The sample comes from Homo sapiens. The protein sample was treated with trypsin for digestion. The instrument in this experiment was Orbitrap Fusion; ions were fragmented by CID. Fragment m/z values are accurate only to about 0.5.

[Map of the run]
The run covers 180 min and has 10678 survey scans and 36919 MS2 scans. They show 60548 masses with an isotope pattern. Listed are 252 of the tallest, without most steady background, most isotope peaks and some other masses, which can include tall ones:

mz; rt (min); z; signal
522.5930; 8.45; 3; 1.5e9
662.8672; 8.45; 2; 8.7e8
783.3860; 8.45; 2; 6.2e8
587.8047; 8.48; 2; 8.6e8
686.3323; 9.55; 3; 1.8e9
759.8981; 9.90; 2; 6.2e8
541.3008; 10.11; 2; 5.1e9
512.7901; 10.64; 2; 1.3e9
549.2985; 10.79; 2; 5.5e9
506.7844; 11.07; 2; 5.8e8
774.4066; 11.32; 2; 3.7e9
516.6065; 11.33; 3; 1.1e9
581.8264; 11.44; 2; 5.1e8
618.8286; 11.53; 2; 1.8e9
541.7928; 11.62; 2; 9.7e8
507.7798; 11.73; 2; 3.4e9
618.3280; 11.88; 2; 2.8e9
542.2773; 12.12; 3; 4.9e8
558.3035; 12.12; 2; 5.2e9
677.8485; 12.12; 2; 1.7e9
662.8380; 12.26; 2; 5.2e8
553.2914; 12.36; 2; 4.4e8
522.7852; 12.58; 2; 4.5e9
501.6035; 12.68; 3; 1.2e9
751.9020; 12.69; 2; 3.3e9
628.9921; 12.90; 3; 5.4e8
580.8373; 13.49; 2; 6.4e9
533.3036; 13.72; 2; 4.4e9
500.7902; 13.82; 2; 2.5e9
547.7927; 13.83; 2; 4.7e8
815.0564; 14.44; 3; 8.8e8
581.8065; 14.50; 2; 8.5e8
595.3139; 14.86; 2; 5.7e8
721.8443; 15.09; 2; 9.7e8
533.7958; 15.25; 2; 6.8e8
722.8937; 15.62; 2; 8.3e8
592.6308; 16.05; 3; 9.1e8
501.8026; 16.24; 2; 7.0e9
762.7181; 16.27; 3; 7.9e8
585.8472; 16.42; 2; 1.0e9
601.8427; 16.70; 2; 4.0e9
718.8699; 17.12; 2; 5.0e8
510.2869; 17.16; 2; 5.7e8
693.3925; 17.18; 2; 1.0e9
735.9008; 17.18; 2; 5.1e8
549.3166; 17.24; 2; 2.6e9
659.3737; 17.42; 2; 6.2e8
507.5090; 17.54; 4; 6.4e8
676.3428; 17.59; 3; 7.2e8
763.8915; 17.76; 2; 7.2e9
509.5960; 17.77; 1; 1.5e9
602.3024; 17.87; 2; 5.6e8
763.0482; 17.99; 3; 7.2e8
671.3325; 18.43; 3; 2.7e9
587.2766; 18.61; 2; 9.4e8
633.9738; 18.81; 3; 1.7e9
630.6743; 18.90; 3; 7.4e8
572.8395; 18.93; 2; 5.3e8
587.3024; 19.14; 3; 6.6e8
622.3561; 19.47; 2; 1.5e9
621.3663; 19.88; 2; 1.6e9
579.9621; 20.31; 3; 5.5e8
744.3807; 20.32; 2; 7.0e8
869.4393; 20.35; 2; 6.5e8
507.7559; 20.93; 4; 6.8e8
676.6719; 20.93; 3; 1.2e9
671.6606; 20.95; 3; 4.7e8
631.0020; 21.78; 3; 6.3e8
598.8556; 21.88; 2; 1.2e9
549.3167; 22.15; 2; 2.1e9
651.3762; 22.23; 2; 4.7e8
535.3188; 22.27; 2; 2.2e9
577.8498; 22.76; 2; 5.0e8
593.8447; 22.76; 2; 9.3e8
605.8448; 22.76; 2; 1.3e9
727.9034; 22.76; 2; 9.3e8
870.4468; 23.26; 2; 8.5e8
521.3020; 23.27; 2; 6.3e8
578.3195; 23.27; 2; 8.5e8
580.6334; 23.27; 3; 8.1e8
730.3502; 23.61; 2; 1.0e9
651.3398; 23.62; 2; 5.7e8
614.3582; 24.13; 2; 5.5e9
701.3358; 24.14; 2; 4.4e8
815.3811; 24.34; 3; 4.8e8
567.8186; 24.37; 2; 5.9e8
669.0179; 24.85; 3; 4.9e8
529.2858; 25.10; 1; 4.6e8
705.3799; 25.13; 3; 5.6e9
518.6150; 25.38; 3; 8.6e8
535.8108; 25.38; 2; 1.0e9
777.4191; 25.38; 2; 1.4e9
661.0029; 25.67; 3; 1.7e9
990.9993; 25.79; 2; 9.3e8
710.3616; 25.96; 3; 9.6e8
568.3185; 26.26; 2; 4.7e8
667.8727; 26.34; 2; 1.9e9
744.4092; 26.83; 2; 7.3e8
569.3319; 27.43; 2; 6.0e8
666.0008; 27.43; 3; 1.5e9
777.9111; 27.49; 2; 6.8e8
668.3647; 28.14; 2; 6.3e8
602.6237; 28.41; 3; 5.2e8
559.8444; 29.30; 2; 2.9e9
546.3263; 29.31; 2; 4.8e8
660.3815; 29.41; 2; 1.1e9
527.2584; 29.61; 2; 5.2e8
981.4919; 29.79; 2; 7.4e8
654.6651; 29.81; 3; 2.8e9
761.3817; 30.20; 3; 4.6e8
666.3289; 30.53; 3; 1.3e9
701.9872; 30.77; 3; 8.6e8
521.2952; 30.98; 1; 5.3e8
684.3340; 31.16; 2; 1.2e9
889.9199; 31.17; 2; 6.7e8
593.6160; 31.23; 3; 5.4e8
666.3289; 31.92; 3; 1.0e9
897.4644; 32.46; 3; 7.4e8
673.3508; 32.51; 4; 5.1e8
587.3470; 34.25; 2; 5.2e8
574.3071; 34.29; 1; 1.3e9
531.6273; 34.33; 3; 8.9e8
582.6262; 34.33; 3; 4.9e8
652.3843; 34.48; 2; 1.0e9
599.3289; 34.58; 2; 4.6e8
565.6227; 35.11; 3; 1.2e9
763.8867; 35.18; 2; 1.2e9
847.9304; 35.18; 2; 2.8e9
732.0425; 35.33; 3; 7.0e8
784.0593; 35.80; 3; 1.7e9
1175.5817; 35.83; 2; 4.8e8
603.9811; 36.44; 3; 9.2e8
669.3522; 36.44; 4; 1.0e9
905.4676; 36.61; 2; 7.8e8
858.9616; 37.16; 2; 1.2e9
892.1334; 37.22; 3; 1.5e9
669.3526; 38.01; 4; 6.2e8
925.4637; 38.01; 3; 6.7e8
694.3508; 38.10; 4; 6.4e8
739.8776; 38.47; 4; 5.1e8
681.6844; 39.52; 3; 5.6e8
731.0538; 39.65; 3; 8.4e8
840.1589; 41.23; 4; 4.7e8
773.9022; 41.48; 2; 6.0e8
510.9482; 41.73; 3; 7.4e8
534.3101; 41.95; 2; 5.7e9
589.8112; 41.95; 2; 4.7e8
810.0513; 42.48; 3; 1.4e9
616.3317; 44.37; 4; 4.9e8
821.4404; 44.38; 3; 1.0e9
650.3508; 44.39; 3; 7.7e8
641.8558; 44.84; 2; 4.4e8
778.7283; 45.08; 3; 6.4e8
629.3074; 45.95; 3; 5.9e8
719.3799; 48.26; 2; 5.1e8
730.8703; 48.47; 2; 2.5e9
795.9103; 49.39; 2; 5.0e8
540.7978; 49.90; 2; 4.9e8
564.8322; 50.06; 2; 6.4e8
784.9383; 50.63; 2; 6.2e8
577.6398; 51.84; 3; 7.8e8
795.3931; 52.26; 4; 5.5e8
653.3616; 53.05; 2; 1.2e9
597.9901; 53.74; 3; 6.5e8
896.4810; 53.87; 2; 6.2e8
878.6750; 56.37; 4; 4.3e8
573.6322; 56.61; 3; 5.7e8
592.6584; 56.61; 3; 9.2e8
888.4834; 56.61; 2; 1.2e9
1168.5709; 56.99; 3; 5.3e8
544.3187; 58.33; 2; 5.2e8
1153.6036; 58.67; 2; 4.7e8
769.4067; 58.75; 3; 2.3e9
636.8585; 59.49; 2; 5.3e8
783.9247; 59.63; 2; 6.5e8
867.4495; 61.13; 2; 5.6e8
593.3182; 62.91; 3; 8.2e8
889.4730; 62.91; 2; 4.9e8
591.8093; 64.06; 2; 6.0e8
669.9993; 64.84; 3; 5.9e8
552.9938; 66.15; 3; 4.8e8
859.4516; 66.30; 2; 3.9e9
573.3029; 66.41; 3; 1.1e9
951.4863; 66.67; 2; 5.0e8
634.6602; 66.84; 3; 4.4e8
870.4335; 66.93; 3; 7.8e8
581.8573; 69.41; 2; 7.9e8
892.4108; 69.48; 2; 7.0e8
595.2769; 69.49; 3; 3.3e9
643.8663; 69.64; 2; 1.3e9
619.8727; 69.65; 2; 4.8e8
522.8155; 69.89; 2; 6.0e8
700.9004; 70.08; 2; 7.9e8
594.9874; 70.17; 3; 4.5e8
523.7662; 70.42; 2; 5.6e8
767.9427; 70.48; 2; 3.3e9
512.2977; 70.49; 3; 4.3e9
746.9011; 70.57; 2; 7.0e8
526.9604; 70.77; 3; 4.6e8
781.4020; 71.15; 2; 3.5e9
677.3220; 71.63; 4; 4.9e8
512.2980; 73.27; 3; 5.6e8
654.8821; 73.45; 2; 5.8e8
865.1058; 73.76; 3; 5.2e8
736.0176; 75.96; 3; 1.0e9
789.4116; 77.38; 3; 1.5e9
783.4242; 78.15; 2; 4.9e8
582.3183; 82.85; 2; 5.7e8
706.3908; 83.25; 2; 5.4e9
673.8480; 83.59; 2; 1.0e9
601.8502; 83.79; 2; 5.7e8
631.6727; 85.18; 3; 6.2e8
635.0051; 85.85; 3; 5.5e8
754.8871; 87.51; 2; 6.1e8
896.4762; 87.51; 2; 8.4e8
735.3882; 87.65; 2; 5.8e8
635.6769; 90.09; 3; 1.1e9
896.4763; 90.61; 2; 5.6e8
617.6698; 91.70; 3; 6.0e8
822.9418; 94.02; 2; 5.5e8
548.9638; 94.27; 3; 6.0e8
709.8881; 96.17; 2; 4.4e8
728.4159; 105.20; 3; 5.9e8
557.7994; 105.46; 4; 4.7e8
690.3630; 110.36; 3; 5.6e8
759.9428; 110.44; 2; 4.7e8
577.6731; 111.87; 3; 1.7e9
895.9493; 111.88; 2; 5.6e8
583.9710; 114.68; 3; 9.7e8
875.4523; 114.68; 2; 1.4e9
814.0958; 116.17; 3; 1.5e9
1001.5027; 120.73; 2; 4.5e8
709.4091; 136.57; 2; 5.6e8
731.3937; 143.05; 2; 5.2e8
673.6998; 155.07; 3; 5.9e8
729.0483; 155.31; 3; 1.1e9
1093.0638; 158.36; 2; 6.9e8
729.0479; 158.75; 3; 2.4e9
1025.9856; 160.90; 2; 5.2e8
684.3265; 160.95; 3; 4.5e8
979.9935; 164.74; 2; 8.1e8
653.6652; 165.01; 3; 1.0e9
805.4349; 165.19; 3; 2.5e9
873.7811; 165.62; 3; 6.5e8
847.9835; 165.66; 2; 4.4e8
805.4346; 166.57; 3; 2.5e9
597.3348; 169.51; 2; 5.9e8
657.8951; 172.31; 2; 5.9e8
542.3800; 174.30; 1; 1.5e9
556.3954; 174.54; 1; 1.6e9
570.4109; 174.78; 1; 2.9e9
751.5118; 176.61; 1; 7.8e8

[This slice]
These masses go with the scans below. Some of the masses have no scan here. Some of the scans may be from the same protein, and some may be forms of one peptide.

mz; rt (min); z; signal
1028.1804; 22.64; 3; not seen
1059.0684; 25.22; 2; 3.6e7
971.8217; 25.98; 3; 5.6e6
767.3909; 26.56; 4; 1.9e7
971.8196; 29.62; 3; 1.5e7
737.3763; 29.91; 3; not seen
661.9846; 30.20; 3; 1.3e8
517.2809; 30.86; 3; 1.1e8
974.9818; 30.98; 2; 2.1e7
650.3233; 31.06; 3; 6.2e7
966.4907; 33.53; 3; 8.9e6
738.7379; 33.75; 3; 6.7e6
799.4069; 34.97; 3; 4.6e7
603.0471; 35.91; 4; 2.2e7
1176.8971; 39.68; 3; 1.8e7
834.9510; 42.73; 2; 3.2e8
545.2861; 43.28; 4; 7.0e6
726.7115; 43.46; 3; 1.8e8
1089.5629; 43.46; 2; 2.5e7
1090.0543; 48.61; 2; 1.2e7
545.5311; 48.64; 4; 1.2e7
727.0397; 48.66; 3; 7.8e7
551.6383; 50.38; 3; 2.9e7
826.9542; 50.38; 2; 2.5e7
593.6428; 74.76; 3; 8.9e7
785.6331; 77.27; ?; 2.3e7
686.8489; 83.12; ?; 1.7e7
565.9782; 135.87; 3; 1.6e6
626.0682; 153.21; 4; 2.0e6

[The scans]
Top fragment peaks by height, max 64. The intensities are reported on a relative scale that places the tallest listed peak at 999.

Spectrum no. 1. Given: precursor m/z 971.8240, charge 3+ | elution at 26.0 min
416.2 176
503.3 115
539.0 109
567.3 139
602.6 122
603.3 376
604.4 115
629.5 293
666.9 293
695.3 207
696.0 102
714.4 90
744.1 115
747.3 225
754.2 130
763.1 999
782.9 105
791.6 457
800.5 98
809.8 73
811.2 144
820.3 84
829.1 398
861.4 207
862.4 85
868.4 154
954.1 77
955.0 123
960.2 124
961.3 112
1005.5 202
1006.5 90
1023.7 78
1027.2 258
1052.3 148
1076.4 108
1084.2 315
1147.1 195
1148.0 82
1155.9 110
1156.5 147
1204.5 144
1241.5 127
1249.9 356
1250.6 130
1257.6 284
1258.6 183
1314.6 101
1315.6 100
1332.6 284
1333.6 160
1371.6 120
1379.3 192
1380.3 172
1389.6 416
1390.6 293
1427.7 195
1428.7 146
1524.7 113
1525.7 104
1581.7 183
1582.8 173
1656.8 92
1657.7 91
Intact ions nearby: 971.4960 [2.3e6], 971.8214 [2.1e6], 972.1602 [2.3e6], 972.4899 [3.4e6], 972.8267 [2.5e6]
Rank 1: [TMT6plex]-GEP[Oxidation]GPQGHAGAQGPP[Oxidation]GP[Oxidation]P[Oxidation]GINGSP[Oxidation]GGK[TMT6plex]
Conf.: 0.65
Marked peaks: b2 416.2 | b8^2 503.3 | b9^2 539.0 | b10^2 567.3 | y4 603.3 | y4 isotope 604.4 | y11^2 629.5 | b12^2 666.9 | b13^2 695.3 | y13^2 714.4 | b14^2 744.1 | y6 747.3 | y14^2 763.1 | y15^2 791.6 | b15^2 800.5 | b16^2 829.1 | y7 861.4 | y7 isotope 862.4 | b7 868.4 | y19^2 955.0 | b8 1005.5 | b8 isotope 1006.5 | y20^2 1023.7 | b20^2 1027.2 | y21^2 1052.3 | b9 1076.4 | b21^2 1084.2 | b23-H2O^2 1147.1 | b11 1204.5 | y25^2 1249.9 | y11 1257.6 | y11 isotope 1258.6 | b12 1332.6 | b12 isotope 1333.6 | b13-H2O 1371.6 | b13 1389.6 | b13 isotope 1390.6 | y13 1427.7 | y13 isotope 1428.7 | y14 1524.7 | y14 isotope 1525.7 | y15 1581.7 | y15 isotope 1582.8 | b16 1656.8 | b16 isotope 1657.7

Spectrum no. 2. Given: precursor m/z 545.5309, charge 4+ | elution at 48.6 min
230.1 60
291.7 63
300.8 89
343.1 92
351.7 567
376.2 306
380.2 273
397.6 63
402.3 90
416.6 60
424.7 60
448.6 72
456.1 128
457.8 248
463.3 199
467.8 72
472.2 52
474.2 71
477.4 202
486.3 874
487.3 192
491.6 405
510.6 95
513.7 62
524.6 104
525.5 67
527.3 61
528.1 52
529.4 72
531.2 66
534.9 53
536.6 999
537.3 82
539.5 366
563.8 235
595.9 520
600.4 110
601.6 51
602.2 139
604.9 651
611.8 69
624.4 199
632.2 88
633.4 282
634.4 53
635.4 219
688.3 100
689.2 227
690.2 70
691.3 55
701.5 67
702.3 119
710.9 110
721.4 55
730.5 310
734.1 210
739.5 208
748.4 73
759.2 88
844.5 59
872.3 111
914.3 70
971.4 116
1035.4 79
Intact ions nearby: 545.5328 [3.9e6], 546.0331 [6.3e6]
Rank 1: [TMT6plex]-N[Deamidated]GETGPQGPPGPTGPGGDK[TMT6plex]
Conf.: 0.95
Marked peaks: y5^2 351.7 | y1 376.2 | y6^2 380.2 | b7^2 457.8 | y2-NH3 474.2 | b8^2 486.3 | b3 531.2 | b9^2 534.9 | y11-H2O^2 595.9 | y11^2 604.9 | b11^2 611.8 | y12-H2O^2 624.4 | b4 632.2 | y12^2 633.4 | y13-H2O^2 688.3 | b5 689.2 | b5 isotope 690.2 | y5 702.3 | b13^2 710.9 | b14-H2O^2 730.5 | b14^2 739.5 | y6 759.2 | b7 914.3 | b8 971.4

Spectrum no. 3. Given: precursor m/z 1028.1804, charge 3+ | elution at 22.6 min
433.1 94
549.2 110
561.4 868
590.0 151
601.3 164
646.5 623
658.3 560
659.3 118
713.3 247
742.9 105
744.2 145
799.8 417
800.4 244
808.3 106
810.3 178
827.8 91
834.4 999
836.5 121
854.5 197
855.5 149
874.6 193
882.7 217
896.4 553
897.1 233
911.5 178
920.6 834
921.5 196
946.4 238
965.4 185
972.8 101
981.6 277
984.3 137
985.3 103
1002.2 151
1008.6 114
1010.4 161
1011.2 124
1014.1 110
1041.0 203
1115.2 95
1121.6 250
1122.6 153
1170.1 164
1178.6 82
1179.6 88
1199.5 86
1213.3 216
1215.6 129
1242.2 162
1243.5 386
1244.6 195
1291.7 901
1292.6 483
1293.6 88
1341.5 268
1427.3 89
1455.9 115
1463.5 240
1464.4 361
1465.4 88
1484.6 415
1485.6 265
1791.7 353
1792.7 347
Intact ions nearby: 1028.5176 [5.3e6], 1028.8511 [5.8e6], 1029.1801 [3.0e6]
Rank 1: [TMT6plex]-GDRGENGSP[Oxidation]GAP[Oxidation]GAP[Oxidation]GHP[Oxidation]GPP[Oxidation]GPVGPAGK[TMT6plex]
Conf.: 0.45
Could also be: [TMT6plex]-GDRGENGSP[Oxidation]GAP[Oxidation]GAP[Oxidation]GHP[Oxidation]GP[Oxidation]PGPVGPAGK[TMT6plex], 0.25
These differ only in where the modification sits.
Marked peaks (top candidate): y2 433.1 | y10^2 561.4 | y11^2 590.0 | y4 601.3 | y12^2 646.5 | y5 658.3 | y5 isotope 659.3 | b14^2 742.9 | y15^2 800.4 | b16^2 827.8 | y7-H2O 836.5 | y7 854.5 | b17^2 896.4 | y8 911.5 | y18^2 920.6 | b19^2 981.6 | y20^2 or b8-H2O 984.3 | y21^2 1041.0 | b22^2 1115.2 | y10 1121.6 | y10 isotope 1122.6 | y24^2 1170.1 | y11 1178.6 | b24^2 1213.3 | b11 1243.5 | b11 isotope 1244.6 | y12 1291.7 | y12 isotope 1292.6 | y27^2 1341.5 | b14 1484.6 | b14 isotope 1485.6 | b17 1791.7 | b17 isotope 1792.7

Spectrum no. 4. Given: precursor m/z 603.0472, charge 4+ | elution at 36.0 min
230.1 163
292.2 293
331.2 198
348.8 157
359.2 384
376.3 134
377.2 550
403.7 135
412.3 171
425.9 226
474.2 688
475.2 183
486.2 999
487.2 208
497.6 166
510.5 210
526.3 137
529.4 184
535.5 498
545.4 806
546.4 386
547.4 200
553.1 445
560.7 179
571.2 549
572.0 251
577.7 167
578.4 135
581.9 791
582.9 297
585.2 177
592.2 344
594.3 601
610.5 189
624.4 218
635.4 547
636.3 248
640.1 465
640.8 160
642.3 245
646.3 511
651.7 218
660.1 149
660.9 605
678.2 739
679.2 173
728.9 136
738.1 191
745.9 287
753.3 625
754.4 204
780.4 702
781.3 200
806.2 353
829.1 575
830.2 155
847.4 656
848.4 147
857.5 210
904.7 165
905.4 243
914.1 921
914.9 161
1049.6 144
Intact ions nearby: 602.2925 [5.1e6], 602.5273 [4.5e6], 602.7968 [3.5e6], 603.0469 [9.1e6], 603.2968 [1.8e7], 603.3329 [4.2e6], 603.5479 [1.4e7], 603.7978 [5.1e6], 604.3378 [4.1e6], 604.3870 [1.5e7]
Rank 1: [TMT6plex]-GAAGPP[Oxidation]GPP[Oxidation]GAAGTP[Oxidation]GLQGM[Oxidation]P[Oxidation]GER
Conf.: 0.35
Marked peaks: y7^2 403.7 | y4 474.2 | y4 isotope 475.2 | b4 486.2 | b4 isotope 487.2 | y10^2 545.4 | b12^2 581.9 | b13^2 610.5 | y12^2 624.4 | b14^2 660.9 | y6 678.2 | y6 isotope 679.2 | b16^2 745.9 | b7 753.3 | b7 isotope 754.4 | y16^2 780.4 | y7 806.2 | y17^2 829.1 | y18^2 or b18-H2O^2 857.5 | y19^2 914.1

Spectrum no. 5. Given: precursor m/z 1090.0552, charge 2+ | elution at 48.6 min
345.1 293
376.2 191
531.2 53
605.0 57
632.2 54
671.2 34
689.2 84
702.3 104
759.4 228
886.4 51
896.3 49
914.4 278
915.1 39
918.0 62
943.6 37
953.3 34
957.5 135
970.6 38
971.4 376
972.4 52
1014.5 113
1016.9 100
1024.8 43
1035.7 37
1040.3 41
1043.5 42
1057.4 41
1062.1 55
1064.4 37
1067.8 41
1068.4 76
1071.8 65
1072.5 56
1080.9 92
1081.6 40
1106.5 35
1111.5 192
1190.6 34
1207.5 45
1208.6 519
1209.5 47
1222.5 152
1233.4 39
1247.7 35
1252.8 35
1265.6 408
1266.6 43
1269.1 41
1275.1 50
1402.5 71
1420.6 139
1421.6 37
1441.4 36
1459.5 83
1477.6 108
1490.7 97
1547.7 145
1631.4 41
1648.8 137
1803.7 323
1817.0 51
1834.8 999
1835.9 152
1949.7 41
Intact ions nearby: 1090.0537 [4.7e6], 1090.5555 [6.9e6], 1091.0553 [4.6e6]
Same neutral mass as scan 2, in a different charge state and at about the same time. Recurring here: that scan's b4, b5, b7, b8, y1, y5 and y6.
Rank 1: [TMT6plex]-N[Deamidated]GETGPQGPPGPTGPGGDK[TMT6plex]
Conf.: 0.99
Marked peaks: b1 345.1 | y1 376.2 | b4 632.2 | b5-H2O 671.2 | b5 689.2 | y5 702.3 | y6 759.4 | a7 886.4 | b7-H2O 896.3 | b7 914.4 | y18^2 918.0 | b8-H2O 953.3 | y8 957.5 | b8 971.4 | b8 isotope 972.4 | y9 1014.5 | b9 1068.4 | parent-H2O^2 1080.9 | y10 1111.5 | y11-H2O 1190.6 | y11 1208.6 | y11 isotope 1209.5 | b11 1222.5 | y12-H2O 1247.7 | y12 1265.6 | y12 isotope 1266.6 | b13-H2O 1402.5 | b13 1420.6 | b13 isotope 1421.6 | b14-H2O 1459.5 | b14 1477.6 | y14 1490.7 | y15 1547.7 | y16 1648.8 | b18 1803.7 | y18-H2O 1817.0 | y18 1834.8 | y18 isotope 1835.9

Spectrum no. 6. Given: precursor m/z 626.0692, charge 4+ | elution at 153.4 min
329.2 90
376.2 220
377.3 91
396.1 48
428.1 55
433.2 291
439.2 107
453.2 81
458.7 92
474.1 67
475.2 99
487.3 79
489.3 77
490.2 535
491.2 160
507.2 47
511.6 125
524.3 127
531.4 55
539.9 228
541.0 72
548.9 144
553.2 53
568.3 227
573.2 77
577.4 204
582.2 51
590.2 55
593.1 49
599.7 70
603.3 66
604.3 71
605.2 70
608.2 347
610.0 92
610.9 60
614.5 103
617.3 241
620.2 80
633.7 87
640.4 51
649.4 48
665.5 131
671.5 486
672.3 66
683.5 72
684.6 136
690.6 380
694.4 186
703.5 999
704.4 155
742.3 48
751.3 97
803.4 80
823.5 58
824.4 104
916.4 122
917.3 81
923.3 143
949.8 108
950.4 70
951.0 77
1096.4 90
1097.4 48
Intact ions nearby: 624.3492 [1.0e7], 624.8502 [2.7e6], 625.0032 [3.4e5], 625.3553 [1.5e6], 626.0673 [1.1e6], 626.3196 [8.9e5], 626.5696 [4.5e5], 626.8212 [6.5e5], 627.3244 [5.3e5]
Rank 1: AQPVQVAEGSEPDGFWEALGGK[TMT6plex]
Conf.: 0.90
Marked peaks: y1 376.2 | b4 396.1 | y2 433.2 | y3 490.2 | y3 isotope 491.2 | b5-NH3 507.2 | b5 524.3 | b11-H2O^2 539.9 | b11^2 548.9 | y4 603.3 | b14^2 683.5 | b7 or y11-H2O^2 694.4 | y11^2 703.5 | y6 803.4 | b8 823.5 | b18^2 949.8 | b11 1096.4 | b11 isotope 1097.4

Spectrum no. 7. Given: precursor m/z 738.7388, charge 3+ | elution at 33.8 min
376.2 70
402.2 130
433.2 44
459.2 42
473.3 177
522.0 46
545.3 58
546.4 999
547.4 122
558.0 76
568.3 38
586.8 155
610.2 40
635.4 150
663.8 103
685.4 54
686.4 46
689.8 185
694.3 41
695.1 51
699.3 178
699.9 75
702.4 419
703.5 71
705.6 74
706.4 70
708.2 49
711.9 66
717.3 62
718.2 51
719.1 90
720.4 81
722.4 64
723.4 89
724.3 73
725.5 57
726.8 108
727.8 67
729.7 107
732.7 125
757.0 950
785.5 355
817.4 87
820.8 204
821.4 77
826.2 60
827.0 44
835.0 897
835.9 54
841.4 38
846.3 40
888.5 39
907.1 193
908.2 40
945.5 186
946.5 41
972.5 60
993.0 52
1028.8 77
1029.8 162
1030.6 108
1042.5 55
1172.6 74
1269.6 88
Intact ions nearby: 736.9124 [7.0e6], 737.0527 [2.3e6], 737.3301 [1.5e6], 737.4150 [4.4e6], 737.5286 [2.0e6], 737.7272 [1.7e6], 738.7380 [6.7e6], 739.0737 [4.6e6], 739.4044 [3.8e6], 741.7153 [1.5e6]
Rank 1: [TMT6plex]-GDK[TMT6plex]GEP[Oxidation]GGPGADGVP[Oxidation]GK[TMT6plex]
Conf.: 0.70
Marked peaks: y1 376.2 | b2 402.2 | y2 433.2 | y8^2 or b5^2 473.3 | y3 546.4 | y3 isotope 547.4 | b8^2 586.8 | y12^2 or b9^2 635.4 | b10^2 663.8 | y5-NH3 685.4 | b11^2 699.3 | y5 702.4 | y5 isotope 703.5 | parent-H2O^3 732.7 | b12^2 757.0 | b13^2 785.5 | y6 817.4 | b14^2 835.0 | y7 888.5 | y15^2 907.1 | y8 or b5 945.5 | y9 1042.5 | b8 1172.6 | y12 or b9 1269.6

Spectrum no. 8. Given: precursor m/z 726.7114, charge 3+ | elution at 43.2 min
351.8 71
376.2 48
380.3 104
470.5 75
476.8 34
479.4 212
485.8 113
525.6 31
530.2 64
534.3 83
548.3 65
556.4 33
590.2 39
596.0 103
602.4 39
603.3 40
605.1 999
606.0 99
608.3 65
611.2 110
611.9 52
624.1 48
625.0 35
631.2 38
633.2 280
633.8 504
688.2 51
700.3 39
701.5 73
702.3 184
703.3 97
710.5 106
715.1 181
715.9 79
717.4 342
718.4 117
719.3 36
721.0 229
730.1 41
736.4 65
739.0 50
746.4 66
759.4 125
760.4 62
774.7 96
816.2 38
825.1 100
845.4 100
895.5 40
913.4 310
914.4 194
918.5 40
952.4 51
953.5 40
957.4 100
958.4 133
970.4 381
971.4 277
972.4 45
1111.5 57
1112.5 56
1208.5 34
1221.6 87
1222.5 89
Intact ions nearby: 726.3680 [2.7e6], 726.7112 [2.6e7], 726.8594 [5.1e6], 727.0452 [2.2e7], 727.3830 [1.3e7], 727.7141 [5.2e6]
Compared with scan 2, this peptide measures about 0.98 Da lighter. Shared peaks include scan 2's b8^2, b13^2, y1, y5, y5^2, y6, y6^2 and y12^2.
Rank 1: [TMT6plex]-NGETGPQGPPGPTGPGGDK[TMT6plex]
Conf.: 0.99
Marked peaks: y5^2 351.8 | y1 376.2 | y6^2 380.3 | y8^2 479.4 | b8^2 485.8 | b9^2 534.3 | y3 548.3 | y10^2 556.4 | b11-H2O^2 602.4 | y11^2 or y4 605.1 | b11^2 611.2 | b4 631.2 | y12^2 633.8 | y5 702.3 | y5 isotope 703.3 | b13^2 710.5 | parent-H2O^3 721.0 | y6 759.4 | y6 isotope 760.4 | y15^2 774.7 | y16^2 825.1 | b7 913.4 | b7 isotope 914.4 | b8-H2O 952.4 | y8 957.4 | b8 970.4 | b8 isotope 971.4 | y10 1111.5 | y11 1208.5 | b11 1221.6

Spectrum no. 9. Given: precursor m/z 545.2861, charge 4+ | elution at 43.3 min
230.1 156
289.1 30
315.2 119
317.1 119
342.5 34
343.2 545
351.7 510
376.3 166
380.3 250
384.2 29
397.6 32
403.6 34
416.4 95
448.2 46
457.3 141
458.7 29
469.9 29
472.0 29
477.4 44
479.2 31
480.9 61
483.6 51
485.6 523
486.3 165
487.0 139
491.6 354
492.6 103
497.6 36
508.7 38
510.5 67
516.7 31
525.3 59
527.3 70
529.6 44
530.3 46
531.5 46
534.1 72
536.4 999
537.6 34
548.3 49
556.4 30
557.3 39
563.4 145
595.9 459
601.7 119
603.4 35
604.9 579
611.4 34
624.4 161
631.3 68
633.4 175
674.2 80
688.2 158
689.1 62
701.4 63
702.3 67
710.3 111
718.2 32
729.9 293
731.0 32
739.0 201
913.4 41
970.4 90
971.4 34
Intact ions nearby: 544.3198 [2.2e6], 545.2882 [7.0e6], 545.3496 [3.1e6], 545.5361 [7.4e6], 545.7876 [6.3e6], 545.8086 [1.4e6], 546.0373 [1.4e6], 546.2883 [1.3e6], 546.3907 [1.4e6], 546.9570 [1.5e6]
The same neutral mass as scan 8, at another charge and at about the same time. The peaks in common include scan 8's b13^2, y1, y3, y5, y5^2, y6^2, y10^2 and y12^2.
Rank 1: [TMT6plex]-NGETGPQGPPGPTGPGGDK[TMT6plex]
Conf.: 0.99
Marked peaks: y5^2 351.7 | y1 376.3 | y6^2 380.3 | b7^2 457.3 | y2 491.6 | y2 isotope 492.6 | y3 548.3 | y10^2 556.4 | y11-H2O^2 595.9 | y11^2 604.9 | b11^2 611.4 | y12-H2O^2 624.4 | b4 631.3 | y12^2 633.4 | b5 688.2 | b5 isotope 689.1 | y5 702.3 | b13^2 710.3 | b14-H2O^2 729.9 | b14^2 739.0 | b7 913.4 | b8 970.4 | b8 isotope 971.4

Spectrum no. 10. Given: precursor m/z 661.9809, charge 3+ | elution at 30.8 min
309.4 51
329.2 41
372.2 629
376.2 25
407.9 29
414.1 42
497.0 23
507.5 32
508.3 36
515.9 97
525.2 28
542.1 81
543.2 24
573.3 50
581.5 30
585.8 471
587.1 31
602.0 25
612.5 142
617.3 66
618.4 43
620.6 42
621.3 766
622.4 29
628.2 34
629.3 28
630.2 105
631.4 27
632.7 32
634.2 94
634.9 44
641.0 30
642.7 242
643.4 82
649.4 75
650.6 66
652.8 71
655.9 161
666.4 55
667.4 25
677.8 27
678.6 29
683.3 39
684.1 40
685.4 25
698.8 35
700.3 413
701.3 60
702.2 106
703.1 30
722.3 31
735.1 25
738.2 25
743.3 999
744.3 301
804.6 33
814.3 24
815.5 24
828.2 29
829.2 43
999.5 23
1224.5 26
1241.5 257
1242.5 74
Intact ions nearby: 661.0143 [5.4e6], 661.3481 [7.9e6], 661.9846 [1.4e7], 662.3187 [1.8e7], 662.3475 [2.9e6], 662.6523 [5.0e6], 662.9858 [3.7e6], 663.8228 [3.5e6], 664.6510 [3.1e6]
Rank 1: [TMT6plex]-GENGLP[Oxidation]GENGAP[Oxidation]GPM[Oxidation]GPR
Conf.: 0.45
Could also be: [TMT6plex]-GENGLP[Oxidation]GENGAP[Oxidation]GP[Oxidation]MGPR, 0.15
These differ only in where the modification sits.
Marked peaks (top candidate): y3 329.2 | y7^2 372.2 | y5 573.3 | b10^2 585.8 | b11-H2O^2 612.5 | b11^2 621.3 | y6 630.2 | y6 isotope 631.4 | y13-NH3^2 or y13-H2O^2 634.2 | y13^2 642.7 | parent-H2O^3 655.9 | b12^2 677.8 | b5-NH3 683.3 | b5 700.3 | b5 isotope 701.3 | y7 743.3 | y7 isotope 744.3 | y8 814.3 | b8 999.5 | b11 1241.5 | b11 isotope 1242.5

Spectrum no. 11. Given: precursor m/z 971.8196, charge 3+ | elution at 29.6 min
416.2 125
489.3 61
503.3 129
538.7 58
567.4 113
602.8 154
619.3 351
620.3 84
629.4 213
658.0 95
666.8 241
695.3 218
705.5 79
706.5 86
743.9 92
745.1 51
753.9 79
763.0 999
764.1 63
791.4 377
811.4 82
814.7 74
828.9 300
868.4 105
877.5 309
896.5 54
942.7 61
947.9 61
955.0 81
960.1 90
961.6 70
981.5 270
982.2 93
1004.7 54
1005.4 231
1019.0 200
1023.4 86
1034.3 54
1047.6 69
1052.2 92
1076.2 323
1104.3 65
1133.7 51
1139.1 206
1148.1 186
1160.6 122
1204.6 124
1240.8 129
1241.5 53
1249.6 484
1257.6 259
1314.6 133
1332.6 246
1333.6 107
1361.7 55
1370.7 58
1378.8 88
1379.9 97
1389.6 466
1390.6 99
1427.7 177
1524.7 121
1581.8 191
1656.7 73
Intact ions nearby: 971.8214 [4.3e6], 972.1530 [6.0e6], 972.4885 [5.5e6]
Rank 1: [TMT6plex]-GEP[Oxidation]GPQGHAGAQGPP[Oxidation]GP[Oxidation]P[Oxidation]GINGSP[Oxidation]GGK[TMT6plex]
Conf.: 0.65
Marked peaks: b2 416.2 | b8^2 503.3 | b9^2 538.7 | b10^2 567.4 | b11^2 602.8 | y11^2 629.4 | y12^2 or b12-H2O^2 658.0 | b12^2 666.8 | b13^2 695.3 | y13-H2O^2 705.5 | b14^2 743.9 | y14-H2O^2 753.9 | y14^2 763.0 | y15^2 791.4 | b6 811.4 | b16^2 828.9 | b7 868.4 | y19^2 955.0 | b19-H2O^2 961.6 | b8 1005.4 | y20^2 1023.4 | y21^2 1052.2 | b11 1204.6 | y25^2 1249.6 | y11 1257.6 | b12 1332.6 | b12 isotope 1333.6 | b13 1389.6 | b13 isotope 1390.6 | y13 1427.7 | y14 1524.7 | y15 1581.8 | b16 1656.7

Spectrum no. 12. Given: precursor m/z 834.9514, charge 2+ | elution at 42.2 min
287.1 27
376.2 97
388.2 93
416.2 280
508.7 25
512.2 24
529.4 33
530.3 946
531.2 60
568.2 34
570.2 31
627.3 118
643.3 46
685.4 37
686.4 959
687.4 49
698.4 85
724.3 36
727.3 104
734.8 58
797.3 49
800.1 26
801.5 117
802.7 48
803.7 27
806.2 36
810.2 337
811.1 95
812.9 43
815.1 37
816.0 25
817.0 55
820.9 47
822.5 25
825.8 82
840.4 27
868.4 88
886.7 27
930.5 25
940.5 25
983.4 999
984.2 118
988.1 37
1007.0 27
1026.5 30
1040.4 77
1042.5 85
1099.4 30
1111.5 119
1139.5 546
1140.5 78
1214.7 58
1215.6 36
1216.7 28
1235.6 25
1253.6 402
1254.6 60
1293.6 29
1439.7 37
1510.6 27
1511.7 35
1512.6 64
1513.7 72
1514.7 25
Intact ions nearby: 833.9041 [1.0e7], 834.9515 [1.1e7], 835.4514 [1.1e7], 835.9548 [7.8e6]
Rank 1: [TMT6plex]-GEP[Oxidation]GGPGADGVPGK[TMT6plex]
Conf.: 0.70
Marked peaks: b1 287.1 | y1 376.2 | a2 388.2 | b2 416.2 | y3 530.3 | y3 isotope 531.2 | b4-H2O 568.2 | y12^2 627.3 | b5 643.3 | y5 686.4 | y5 isotope 687.4 | b7 797.3 | y6 801.5 | y6 isotope 802.7 | parent-H2O^2 825.8 | a8 840.4 | b8 868.4 | b9 983.4 | b9 isotope 984.2 | y9 1026.5 | b10 1040.4 | a11 1111.5 | b11 1139.5 | y12-H2O 1235.6 | y12 1253.6 | y12 isotope 1254.6 | b13 1293.6

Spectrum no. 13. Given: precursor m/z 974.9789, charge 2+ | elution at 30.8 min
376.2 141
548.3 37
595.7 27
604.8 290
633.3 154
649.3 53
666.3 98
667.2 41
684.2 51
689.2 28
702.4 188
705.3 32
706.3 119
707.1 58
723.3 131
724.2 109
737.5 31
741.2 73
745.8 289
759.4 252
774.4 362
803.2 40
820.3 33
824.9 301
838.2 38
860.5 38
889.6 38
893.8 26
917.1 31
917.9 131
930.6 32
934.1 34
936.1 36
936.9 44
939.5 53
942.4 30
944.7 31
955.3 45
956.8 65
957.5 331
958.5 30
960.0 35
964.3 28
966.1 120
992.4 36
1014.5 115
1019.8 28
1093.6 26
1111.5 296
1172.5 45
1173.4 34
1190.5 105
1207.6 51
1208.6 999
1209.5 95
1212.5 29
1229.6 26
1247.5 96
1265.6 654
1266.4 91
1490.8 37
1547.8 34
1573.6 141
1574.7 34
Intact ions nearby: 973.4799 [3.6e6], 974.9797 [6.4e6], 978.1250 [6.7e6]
Compared with scan 8, the neutral mass is about 229.17 Da lighter. Shared peaks include that scan's y5, y6, y8, y10, y11, y12^2, y15^2 and y16^2. Shifted by that mass: that scan's b7 to 684.2, b8 to 741.2, b11 to 992.4.
Rank 1: NGETGPQGPPGPTGPGGDK[TMT6plex]
Conf.: 0.99
Marked peaks: y1 376.2 | y3 548.3 | y11^2 604.8 | y12^2 633.3 | b7-H2O 666.3 | b7 684.2 | y5 702.4 | b8-H2O 723.3 | b8 741.2 | y14^2 745.8 | y6 759.4 | y15^2 774.4 | b9-H2O 820.3 | y16^2 824.9 | b9 838.2 | y7 860.5 | y17^2 889.6 | y18^2 917.9 | y8-H2O 939.5 | y8 957.5 | y8 isotope 958.5 | parent-H2O^2 966.1 | b11 992.4 | y9 1014.5 | y10-H2O 1093.6 | y10 1111.5 | b13-H2O 1172.5 | b13 1190.5 | y11 1208.6 | y11 isotope 1209.5 | b14-H2O 1229.6 | b14 1247.5 | y12 1265.6 | y12 isotope 1266.4 | y14 1490.8 | y15 1547.8 | b18 1573.6 | b18 isotope 1574.7

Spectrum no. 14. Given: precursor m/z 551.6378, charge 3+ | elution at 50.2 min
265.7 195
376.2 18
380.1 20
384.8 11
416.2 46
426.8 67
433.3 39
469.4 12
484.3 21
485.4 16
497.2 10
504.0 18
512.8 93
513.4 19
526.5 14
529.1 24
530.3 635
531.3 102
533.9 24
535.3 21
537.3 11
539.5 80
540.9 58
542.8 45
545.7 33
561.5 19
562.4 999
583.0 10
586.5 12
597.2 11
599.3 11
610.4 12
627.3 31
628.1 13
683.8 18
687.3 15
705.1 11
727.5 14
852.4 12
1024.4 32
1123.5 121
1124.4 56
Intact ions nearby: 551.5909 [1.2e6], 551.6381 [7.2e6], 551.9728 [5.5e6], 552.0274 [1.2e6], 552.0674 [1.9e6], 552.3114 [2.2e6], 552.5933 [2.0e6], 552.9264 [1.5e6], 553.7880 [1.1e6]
Rank 1: [TMT6plex]-GEPGGPGADGVPGK[TMT6plex]
Conf.: 0.99
Marked peaks: y3^2 265.7 | b8^2 426.8 | y2 433.3 | b9^2 484.3 | b10^2 512.8 | y3 530.3 | y3 isotope 531.3 | parent-H2O^3 545.7 | b11^2 562.4 | b5 627.3 | b5 isotope 628.1 | b8 852.4 | b10 1024.4 | b11 1123.5 | b11 isotope 1124.4

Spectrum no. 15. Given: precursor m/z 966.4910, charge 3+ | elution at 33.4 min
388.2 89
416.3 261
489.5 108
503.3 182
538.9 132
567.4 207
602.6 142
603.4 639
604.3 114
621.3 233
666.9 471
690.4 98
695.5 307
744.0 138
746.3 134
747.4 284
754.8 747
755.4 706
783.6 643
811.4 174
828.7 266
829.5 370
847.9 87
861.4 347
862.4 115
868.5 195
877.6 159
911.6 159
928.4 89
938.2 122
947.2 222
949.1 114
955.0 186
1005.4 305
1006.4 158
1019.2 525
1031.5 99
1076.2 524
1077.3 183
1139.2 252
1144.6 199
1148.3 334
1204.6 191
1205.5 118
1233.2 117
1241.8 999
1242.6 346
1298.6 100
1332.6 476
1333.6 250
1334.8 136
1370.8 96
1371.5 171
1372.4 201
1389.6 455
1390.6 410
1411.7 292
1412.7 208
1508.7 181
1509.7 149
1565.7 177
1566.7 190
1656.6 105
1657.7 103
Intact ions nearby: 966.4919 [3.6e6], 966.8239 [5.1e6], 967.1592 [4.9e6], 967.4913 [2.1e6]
Rank 1: [TMT6plex]-GEP[Oxidation]GPQGHAGAQGPP[Oxidation]GPP[Oxidation]GINGSP[Oxidation]GGK[TMT6plex]
Conf.: 0.70
Marked peaks: a2 388.2 | b2 or y2-NH3 416.3 | b8^2 503.3 | b9^2 538.9 | b10^2 567.4 | y4 603.4 | y4 isotope 604.3 | y11^2 621.3 | b12^2 666.9 | y5 690.4 | b13^2 695.5 | b14^2 744.0 | y6 747.4 | y14^2 754.8 | y15^2 783.6 | b6 811.4 | y16^2 847.9 | y7 861.4 | y7 isotope 862.4 | b7 or b17-H2O^2 868.5 | b17^2 877.6 | y18^2 911.6 | y19^2 947.2 | b8 1005.4 | b8 isotope 1006.4 | b20^2 1019.2 | y9 1031.5 | b21^2 1076.2 | b23-H2O^2 1139.2 | y10 1144.6 | b23^2 1148.3 | b11 or b24^2 1204.6 | b25^2 1233.2 | y25^2 1241.8 | y12 1298.6 | b12 1332.6 | b12 isotope 1333.6 | b13 1389.6 | b13 isotope 1390.6 | y13 1411.7 | y13 isotope 1412.7 | y14 1508.7 | y14 isotope 1509.7 | y15 1565.7 | y15 isotope 1566.7

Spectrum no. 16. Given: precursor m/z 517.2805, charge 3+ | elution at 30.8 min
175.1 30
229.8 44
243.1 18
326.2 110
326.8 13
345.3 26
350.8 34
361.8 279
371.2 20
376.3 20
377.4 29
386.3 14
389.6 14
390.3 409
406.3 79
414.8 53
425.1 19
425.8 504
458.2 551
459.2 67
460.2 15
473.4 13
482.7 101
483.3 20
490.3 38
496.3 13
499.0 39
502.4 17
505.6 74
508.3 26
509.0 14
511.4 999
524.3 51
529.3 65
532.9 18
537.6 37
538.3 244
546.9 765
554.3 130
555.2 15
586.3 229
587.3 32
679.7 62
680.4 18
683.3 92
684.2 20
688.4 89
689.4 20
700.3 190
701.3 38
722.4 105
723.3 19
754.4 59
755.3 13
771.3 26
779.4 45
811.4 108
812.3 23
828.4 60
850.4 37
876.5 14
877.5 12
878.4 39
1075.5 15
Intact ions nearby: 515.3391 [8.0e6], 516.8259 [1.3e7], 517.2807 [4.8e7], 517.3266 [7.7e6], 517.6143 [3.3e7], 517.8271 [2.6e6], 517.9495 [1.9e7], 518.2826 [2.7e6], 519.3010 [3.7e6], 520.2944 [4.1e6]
Rank 1: [TMT6plex]-GPP[Oxidation]GPAGANGAP[Oxidation]GLR
Conf.: 0.70
Marked peaks: y1 175.1 | y4^2 229.8 | b5^2 326.2 | y3 345.3 | y7^2 350.8 | b6^2 361.8 | b7^2 390.3 | y9^2 414.8 | b8^2 425.8 | y4 458.2 | y4 isotope 459.2 | b9^2 482.7 | y11^2 499.0 | y5 529.3 | b11^2 546.9 | b4 554.3 | b4 isotope 555.2 | y6 586.3 | y6 isotope 587.3 | y7-NH3 683.3 | y7-NH3 isotope 684.2 | b14^2 688.4 | y7 700.3 | y7 isotope 701.3 | b6 722.4 | b6 isotope 723.3 | y8-NH3 754.4 | y8-NH3 isotope 755.3 | y8 771.3 | b7 779.4 | y9-NH3 811.4 | y9-NH3 isotope 812.3 | y9 828.4 | b8 850.4

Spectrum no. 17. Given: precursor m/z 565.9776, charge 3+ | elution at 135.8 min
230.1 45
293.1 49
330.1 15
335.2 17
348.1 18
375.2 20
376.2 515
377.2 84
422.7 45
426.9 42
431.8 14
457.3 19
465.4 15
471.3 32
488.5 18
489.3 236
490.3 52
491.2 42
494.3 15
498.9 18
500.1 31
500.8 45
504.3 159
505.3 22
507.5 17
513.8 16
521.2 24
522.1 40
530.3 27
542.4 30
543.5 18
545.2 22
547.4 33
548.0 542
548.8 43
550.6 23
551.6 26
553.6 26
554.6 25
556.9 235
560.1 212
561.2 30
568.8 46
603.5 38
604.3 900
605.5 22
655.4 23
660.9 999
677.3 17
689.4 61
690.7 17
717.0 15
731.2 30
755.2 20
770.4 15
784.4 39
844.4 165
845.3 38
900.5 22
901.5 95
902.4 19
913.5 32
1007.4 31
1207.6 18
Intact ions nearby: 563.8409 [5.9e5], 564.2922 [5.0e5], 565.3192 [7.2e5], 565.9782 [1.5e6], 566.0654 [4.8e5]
Rank 1: [TMT6plex]-DEADALYEALK[TMT6plex]
Conf.: 0.99
Marked peaks: y1 376.2 | y1 isotope 377.2 | b6^2 422.7 | y5^2 426.9 | y2-H2O 471.3 | y2 489.3 | y2 isotope 490.3 | b7^2 504.3 | y3-H2O 542.4 | b3 545.2 | b8^2 568.8 | b9^2 604.3 | b10^2 660.9 | y4 689.4 | b5 731.2 | b6 844.4 | b6 isotope 845.3 | b7 1007.4 | b9 1207.6

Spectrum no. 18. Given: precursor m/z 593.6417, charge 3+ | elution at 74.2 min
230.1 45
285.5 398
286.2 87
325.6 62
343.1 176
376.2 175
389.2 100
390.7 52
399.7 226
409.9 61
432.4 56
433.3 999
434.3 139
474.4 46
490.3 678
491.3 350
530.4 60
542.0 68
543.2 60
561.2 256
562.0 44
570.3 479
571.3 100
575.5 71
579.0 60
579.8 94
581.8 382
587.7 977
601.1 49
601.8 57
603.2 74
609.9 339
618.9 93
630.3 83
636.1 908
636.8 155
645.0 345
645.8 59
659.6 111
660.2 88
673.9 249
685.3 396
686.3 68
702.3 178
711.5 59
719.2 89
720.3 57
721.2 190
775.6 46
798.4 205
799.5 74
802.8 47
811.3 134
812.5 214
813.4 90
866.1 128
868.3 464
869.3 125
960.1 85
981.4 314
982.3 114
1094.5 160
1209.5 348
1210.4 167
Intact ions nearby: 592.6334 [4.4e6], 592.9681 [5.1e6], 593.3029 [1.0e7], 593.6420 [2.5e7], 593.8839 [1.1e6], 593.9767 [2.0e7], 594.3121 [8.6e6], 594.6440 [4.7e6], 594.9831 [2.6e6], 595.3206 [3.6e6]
Rank 1: [TMT6plex]-SEDC[Carbamidomethyl]FILDHGK[TMT6plex]
Conf.: 0.99
Marked peaks: y3^2 285.5 | y4^2 343.1 | y1 376.2 | y5-H2O^2 390.7 | y5^2 399.7 | y2 433.3 | y2 isotope 434.3 | b3 561.2 | y3 570.3 | y3 isotope 571.3 | parent-H2O^3 587.7 | y8^2 609.9 | b9^2 673.9 | y4 685.3 | y4 isotope 686.3 | b10^2 702.3 | b4 721.2 | y5 798.4 | y5 isotope 799.5 | b5 868.3 | b5 isotope 869.3 | b6 981.4 | b6 isotope 982.3 | b7 1094.5 | b8 1209.5 | b8 isotope 1210.4

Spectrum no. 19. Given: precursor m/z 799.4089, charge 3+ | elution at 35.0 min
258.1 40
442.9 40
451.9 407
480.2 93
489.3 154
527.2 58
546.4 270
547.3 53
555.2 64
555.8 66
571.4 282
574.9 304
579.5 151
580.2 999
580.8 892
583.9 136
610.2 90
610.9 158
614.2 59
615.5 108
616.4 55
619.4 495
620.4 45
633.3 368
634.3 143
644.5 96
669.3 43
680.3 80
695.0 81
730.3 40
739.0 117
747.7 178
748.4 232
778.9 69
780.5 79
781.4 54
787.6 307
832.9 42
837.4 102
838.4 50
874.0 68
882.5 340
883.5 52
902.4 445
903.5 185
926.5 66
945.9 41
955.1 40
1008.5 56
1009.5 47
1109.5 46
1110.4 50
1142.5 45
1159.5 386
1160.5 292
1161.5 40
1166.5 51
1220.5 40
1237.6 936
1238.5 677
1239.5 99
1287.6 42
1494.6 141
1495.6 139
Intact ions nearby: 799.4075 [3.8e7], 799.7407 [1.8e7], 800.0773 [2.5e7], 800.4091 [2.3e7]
Rank 1: [TMT6plex]-DGPP[Oxidation]GPAGNTGAP[Oxidation]GSP[Oxidation]GVSGP[Oxidation]K[TMT6plex]
Conf.: 0.35
Marked peaks: y7^2 451.9 | y2 489.3 | y3 546.4 | y3 isotope 547.3 | b11-H2O^2 574.9 | y10^2 580.2 | b11^2 583.9 | b12-H2O^2 610.2 | b12^2 619.4 | y4 633.3 | y4 isotope 634.3 | y12^2 644.5 | b5 669.3 | y13^2 695.0 | b15-H2O^2 739.0 | b15^2 747.7 | b6-H2O 748.4 | y15^2 780.5 | b17^2 832.9 | b7 837.4 | b7 isotope 838.4 | b18^2 882.5 | y7 902.4 | y7 isotope 903.5 | b9 1008.5 | b10 1109.5 | y10-NH3 1142.5 | y10 1159.5 | y10 isotope 1160.5 | b11 1166.5 | b12-NH3 1220.5 | b12 1237.6 | b12 isotope 1238.5 | y12 1287.6 | b15 1494.6 | b15 isotope 1495.6

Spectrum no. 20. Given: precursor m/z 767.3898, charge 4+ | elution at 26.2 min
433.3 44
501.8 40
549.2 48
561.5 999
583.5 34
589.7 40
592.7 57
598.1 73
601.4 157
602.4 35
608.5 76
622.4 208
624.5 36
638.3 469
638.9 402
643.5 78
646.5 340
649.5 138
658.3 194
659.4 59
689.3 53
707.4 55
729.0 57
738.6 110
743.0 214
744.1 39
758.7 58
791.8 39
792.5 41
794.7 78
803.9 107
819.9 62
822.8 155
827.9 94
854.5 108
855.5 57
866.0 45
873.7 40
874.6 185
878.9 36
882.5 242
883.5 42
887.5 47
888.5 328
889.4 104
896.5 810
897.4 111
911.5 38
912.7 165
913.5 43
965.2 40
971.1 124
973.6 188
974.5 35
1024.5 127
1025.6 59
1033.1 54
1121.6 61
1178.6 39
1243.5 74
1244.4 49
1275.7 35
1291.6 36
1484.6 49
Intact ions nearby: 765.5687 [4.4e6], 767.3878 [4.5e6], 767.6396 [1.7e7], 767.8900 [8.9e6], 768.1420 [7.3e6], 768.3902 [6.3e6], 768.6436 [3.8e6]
Rank 1: [TMT6plex]-GDRGENGSP[Oxidation]GAP[Oxidation]GAP[Oxidation]GHPGPP[Oxidation]GPVGPAGK[TMT6plex]
Conf.: 0.60
Could also be: [TMT6plex]-GDRGENGSP[Oxidation]GAP[Oxidation]GAPGHP[Oxidation]GPP[Oxidation]GPVGPAGK[TMT6plex], 0.15
These differ only in where the modification sits.
Marked peaks (top candidate): y2 433.3 | b8^2 501.8 | y10^2 561.5 | y4 601.4 | y4 isotope 602.4 | b11^2 622.4 | y12^2 638.3 | b19^3 649.5 | y5 658.3 | y5 isotope 659.4 | b22^3 738.6 | b14^2 743.0 | y15^2 791.8 | b24^3 803.9 | b25^3 822.8 | b16^2 or y16^2 827.9 | y7 854.5 | y7 isotope 855.5 | b17^2 896.5 | y8 911.5 | y18^2 912.7 | b19^2 973.6 | y9 1024.5 | y9 isotope 1025.6 | y21^2 1033.1 | y10 1121.6 | y11 1178.6 | b11 1243.5 | b11 isotope 1244.4 | y12 1275.7 | b14 1484.6

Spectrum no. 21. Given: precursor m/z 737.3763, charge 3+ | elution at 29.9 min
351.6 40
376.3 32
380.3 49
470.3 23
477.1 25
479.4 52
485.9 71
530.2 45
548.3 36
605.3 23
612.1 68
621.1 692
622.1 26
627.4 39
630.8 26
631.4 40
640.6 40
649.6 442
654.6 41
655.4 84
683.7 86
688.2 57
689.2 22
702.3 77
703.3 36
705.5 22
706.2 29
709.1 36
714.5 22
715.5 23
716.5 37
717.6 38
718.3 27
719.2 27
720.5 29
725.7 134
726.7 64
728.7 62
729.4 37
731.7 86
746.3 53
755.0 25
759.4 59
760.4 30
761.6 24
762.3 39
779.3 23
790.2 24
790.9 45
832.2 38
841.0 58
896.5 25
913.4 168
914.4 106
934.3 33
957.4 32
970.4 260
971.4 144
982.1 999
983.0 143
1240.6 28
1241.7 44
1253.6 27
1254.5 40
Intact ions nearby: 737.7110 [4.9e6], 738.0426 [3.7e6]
Relative to scan 9, the neutral mass is about 31.99 Da heavier. Recurring here: scan 9's b4, b5, b7, b8, y1, y3, y5 and y5^2. Moved by the same mass, divided by the ion's charge: scan 9's y11^2 to 621.1, y12^2 to 649.6.
Rank 1: [TMT6plex]-NGETGPQGP[Oxidation]P[Oxidation]GPTGPGGDK[TMT6plex]
Conf.: 0.75
Marked peaks: y5^2 351.6 | y1 376.3 | b3 530.2 | y3 548.3 | y4 605.3 | y11^2 621.1 | b4 631.4 | y12^2 649.6 | b5 688.2 | b5 isotope 689.2 | y5 702.3 | y5 isotope 703.3 | parent-H2O^3 731.7 | y6 759.4 | y6 isotope 760.4 | y16^2 841.0 | b7 913.4 | b7 isotope 914.4 | y8 957.4 | b8 970.4 | b8 isotope 971.4 | y11 1240.6 | b11 1253.6

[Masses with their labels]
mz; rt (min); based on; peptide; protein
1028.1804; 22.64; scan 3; [TMT6plex]-GDRGENGSP[Oxidation]GAP[Oxidation]GAP[Oxidation]GHP[Oxidation]GPP[Oxidation]GPVGPAGK[TMT6plex] (only a guess); COL3A1, if the peptide is right
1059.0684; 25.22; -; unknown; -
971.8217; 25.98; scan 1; [TMT6plex]-GEP[Oxidation]GPQGHAGAQGPP[Oxidation]GP[Oxidation]P[Oxidation]GINGSP[Oxidation]GGK[TMT6plex] (uncertain); COL3A1, if the peptide is right
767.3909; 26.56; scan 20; [TMT6plex]-GDRGENGSP[Oxidation]GAP[Oxidation]GAP[Oxidation]GHPGPP[Oxidation]GPVGPAGK[TMT6plex] (uncertain); COL3A1, if the peptide is right
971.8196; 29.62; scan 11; [TMT6plex]-GEP[Oxidation]GPQGHAGAQGPP[Oxidation]GP[Oxidation]P[Oxidation]GINGSP[Oxidation]GGK[TMT6plex] (uncertain); COL3A1, if the peptide is right
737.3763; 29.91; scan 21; [TMT6plex]-NGETGPQGP[Oxidation]P[Oxidation]GPTGPGGDK[TMT6plex] (uncertain); COL3A1, if the peptide is right
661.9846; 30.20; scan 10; [TMT6plex]-GENGLP[Oxidation]GENGAP[Oxidation]GPM[Oxidation]GPR (only a guess); COL3A1, if the peptide is right
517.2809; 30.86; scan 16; [TMT6plex]-GPP[Oxidation]GPAGANGAP[Oxidation]GLR (uncertain); COL3A1, if the peptide is right
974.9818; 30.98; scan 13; NGETGPQGPPGPTGPGGDK[TMT6plex]; COL3A1
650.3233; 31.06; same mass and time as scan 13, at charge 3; NGETGPQGPPGPTGPGGDK[TMT6plex]; COL3A1
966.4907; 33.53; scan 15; [TMT6plex]-GEP[Oxidation]GPQGHAGAQGPP[Oxidation]GPP[Oxidation]GINGSP[Oxidation]GGK[TMT6plex] (uncertain); COL3A1, if the peptide is right
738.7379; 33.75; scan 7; [TMT6plex]-GDK[TMT6plex]GEP[Oxidation]GGPGADGVP[Oxidation]GK[TMT6plex] (uncertain); COL3A1, if the peptide is right
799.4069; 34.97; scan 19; [TMT6plex]-DGPP[Oxidation]GPAGNTGAP[Oxidation]GSP[Oxidation]GVSGP[Oxidation]K[TMT6plex] (only a guess); COL3A1, if the peptide is right
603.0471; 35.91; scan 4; [TMT6plex]-GAAGPP[Oxidation]GPP[Oxidation]GAAGTP[Oxidation]GLQGM[Oxidation]P[Oxidation]GER (only a guess); COL3A1, if the peptide is right
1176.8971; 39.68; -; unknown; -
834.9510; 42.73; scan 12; [TMT6plex]-GEP[Oxidation]GGPGADGVPGK[TMT6plex] (uncertain); COL3A1, if the peptide is right
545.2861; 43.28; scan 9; [TMT6plex]-NGETGPQGPPGPTGPGGDK[TMT6plex]; COL3A1
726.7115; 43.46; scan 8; [TMT6plex]-NGETGPQGPPGPTGPGGDK[TMT6plex]; COL3A1
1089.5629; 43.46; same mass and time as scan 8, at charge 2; [TMT6plex]-NGETGPQGPPGPTGPGGDK[TMT6plex]; COL3A1
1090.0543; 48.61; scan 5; [TMT6plex]-N[Deamidated]GETGPQGPPGPTGPGGDK[TMT6plex]; COL3A1
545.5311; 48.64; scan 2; [TMT6plex]-N[Deamidated]GETGPQGPPGPTGPGGDK[TMT6plex]; COL3A1
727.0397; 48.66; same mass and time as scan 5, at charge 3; [TMT6plex]-N[Deamidated]GETGPQGPPGPTGPGGDK[TMT6plex]; COL3A1
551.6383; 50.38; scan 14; [TMT6plex]-GEPGGPGADGVPGK[TMT6plex]; COL3A1
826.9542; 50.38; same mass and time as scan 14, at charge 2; [TMT6plex]-GEPGGPGADGVPGK[TMT6plex]; COL3A1
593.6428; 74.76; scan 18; [TMT6plex]-SEDC[Carbamidomethyl]FILDHGK[TMT6plex]; GSN
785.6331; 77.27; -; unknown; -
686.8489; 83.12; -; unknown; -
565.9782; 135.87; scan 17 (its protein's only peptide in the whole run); [TMT6plex]-DEADALYEALK[TMT6plex]; APOL3 (rests on one peptide)
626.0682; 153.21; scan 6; AQPVQVAEGSEPDGFWEALGGK[TMT6plex]; GSN

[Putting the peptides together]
- Scans 2, 5, 8, 9, 13 and 14: 2 peptides of Collagen alpha-1(III) chain (COL3A1, P02461). These scans cover residues 611-629 and 744-757 of its 1466 residues. Scans 1, 3, 4, 7, 10, 11, 12, 15, 16, 19, 20 and 21 may belong here too.
- Scans 6 and 18: 2 peptides of Gelsolin (GSN, P06396). These scans cover residues 328-338 and 627-648 of its 782 residues.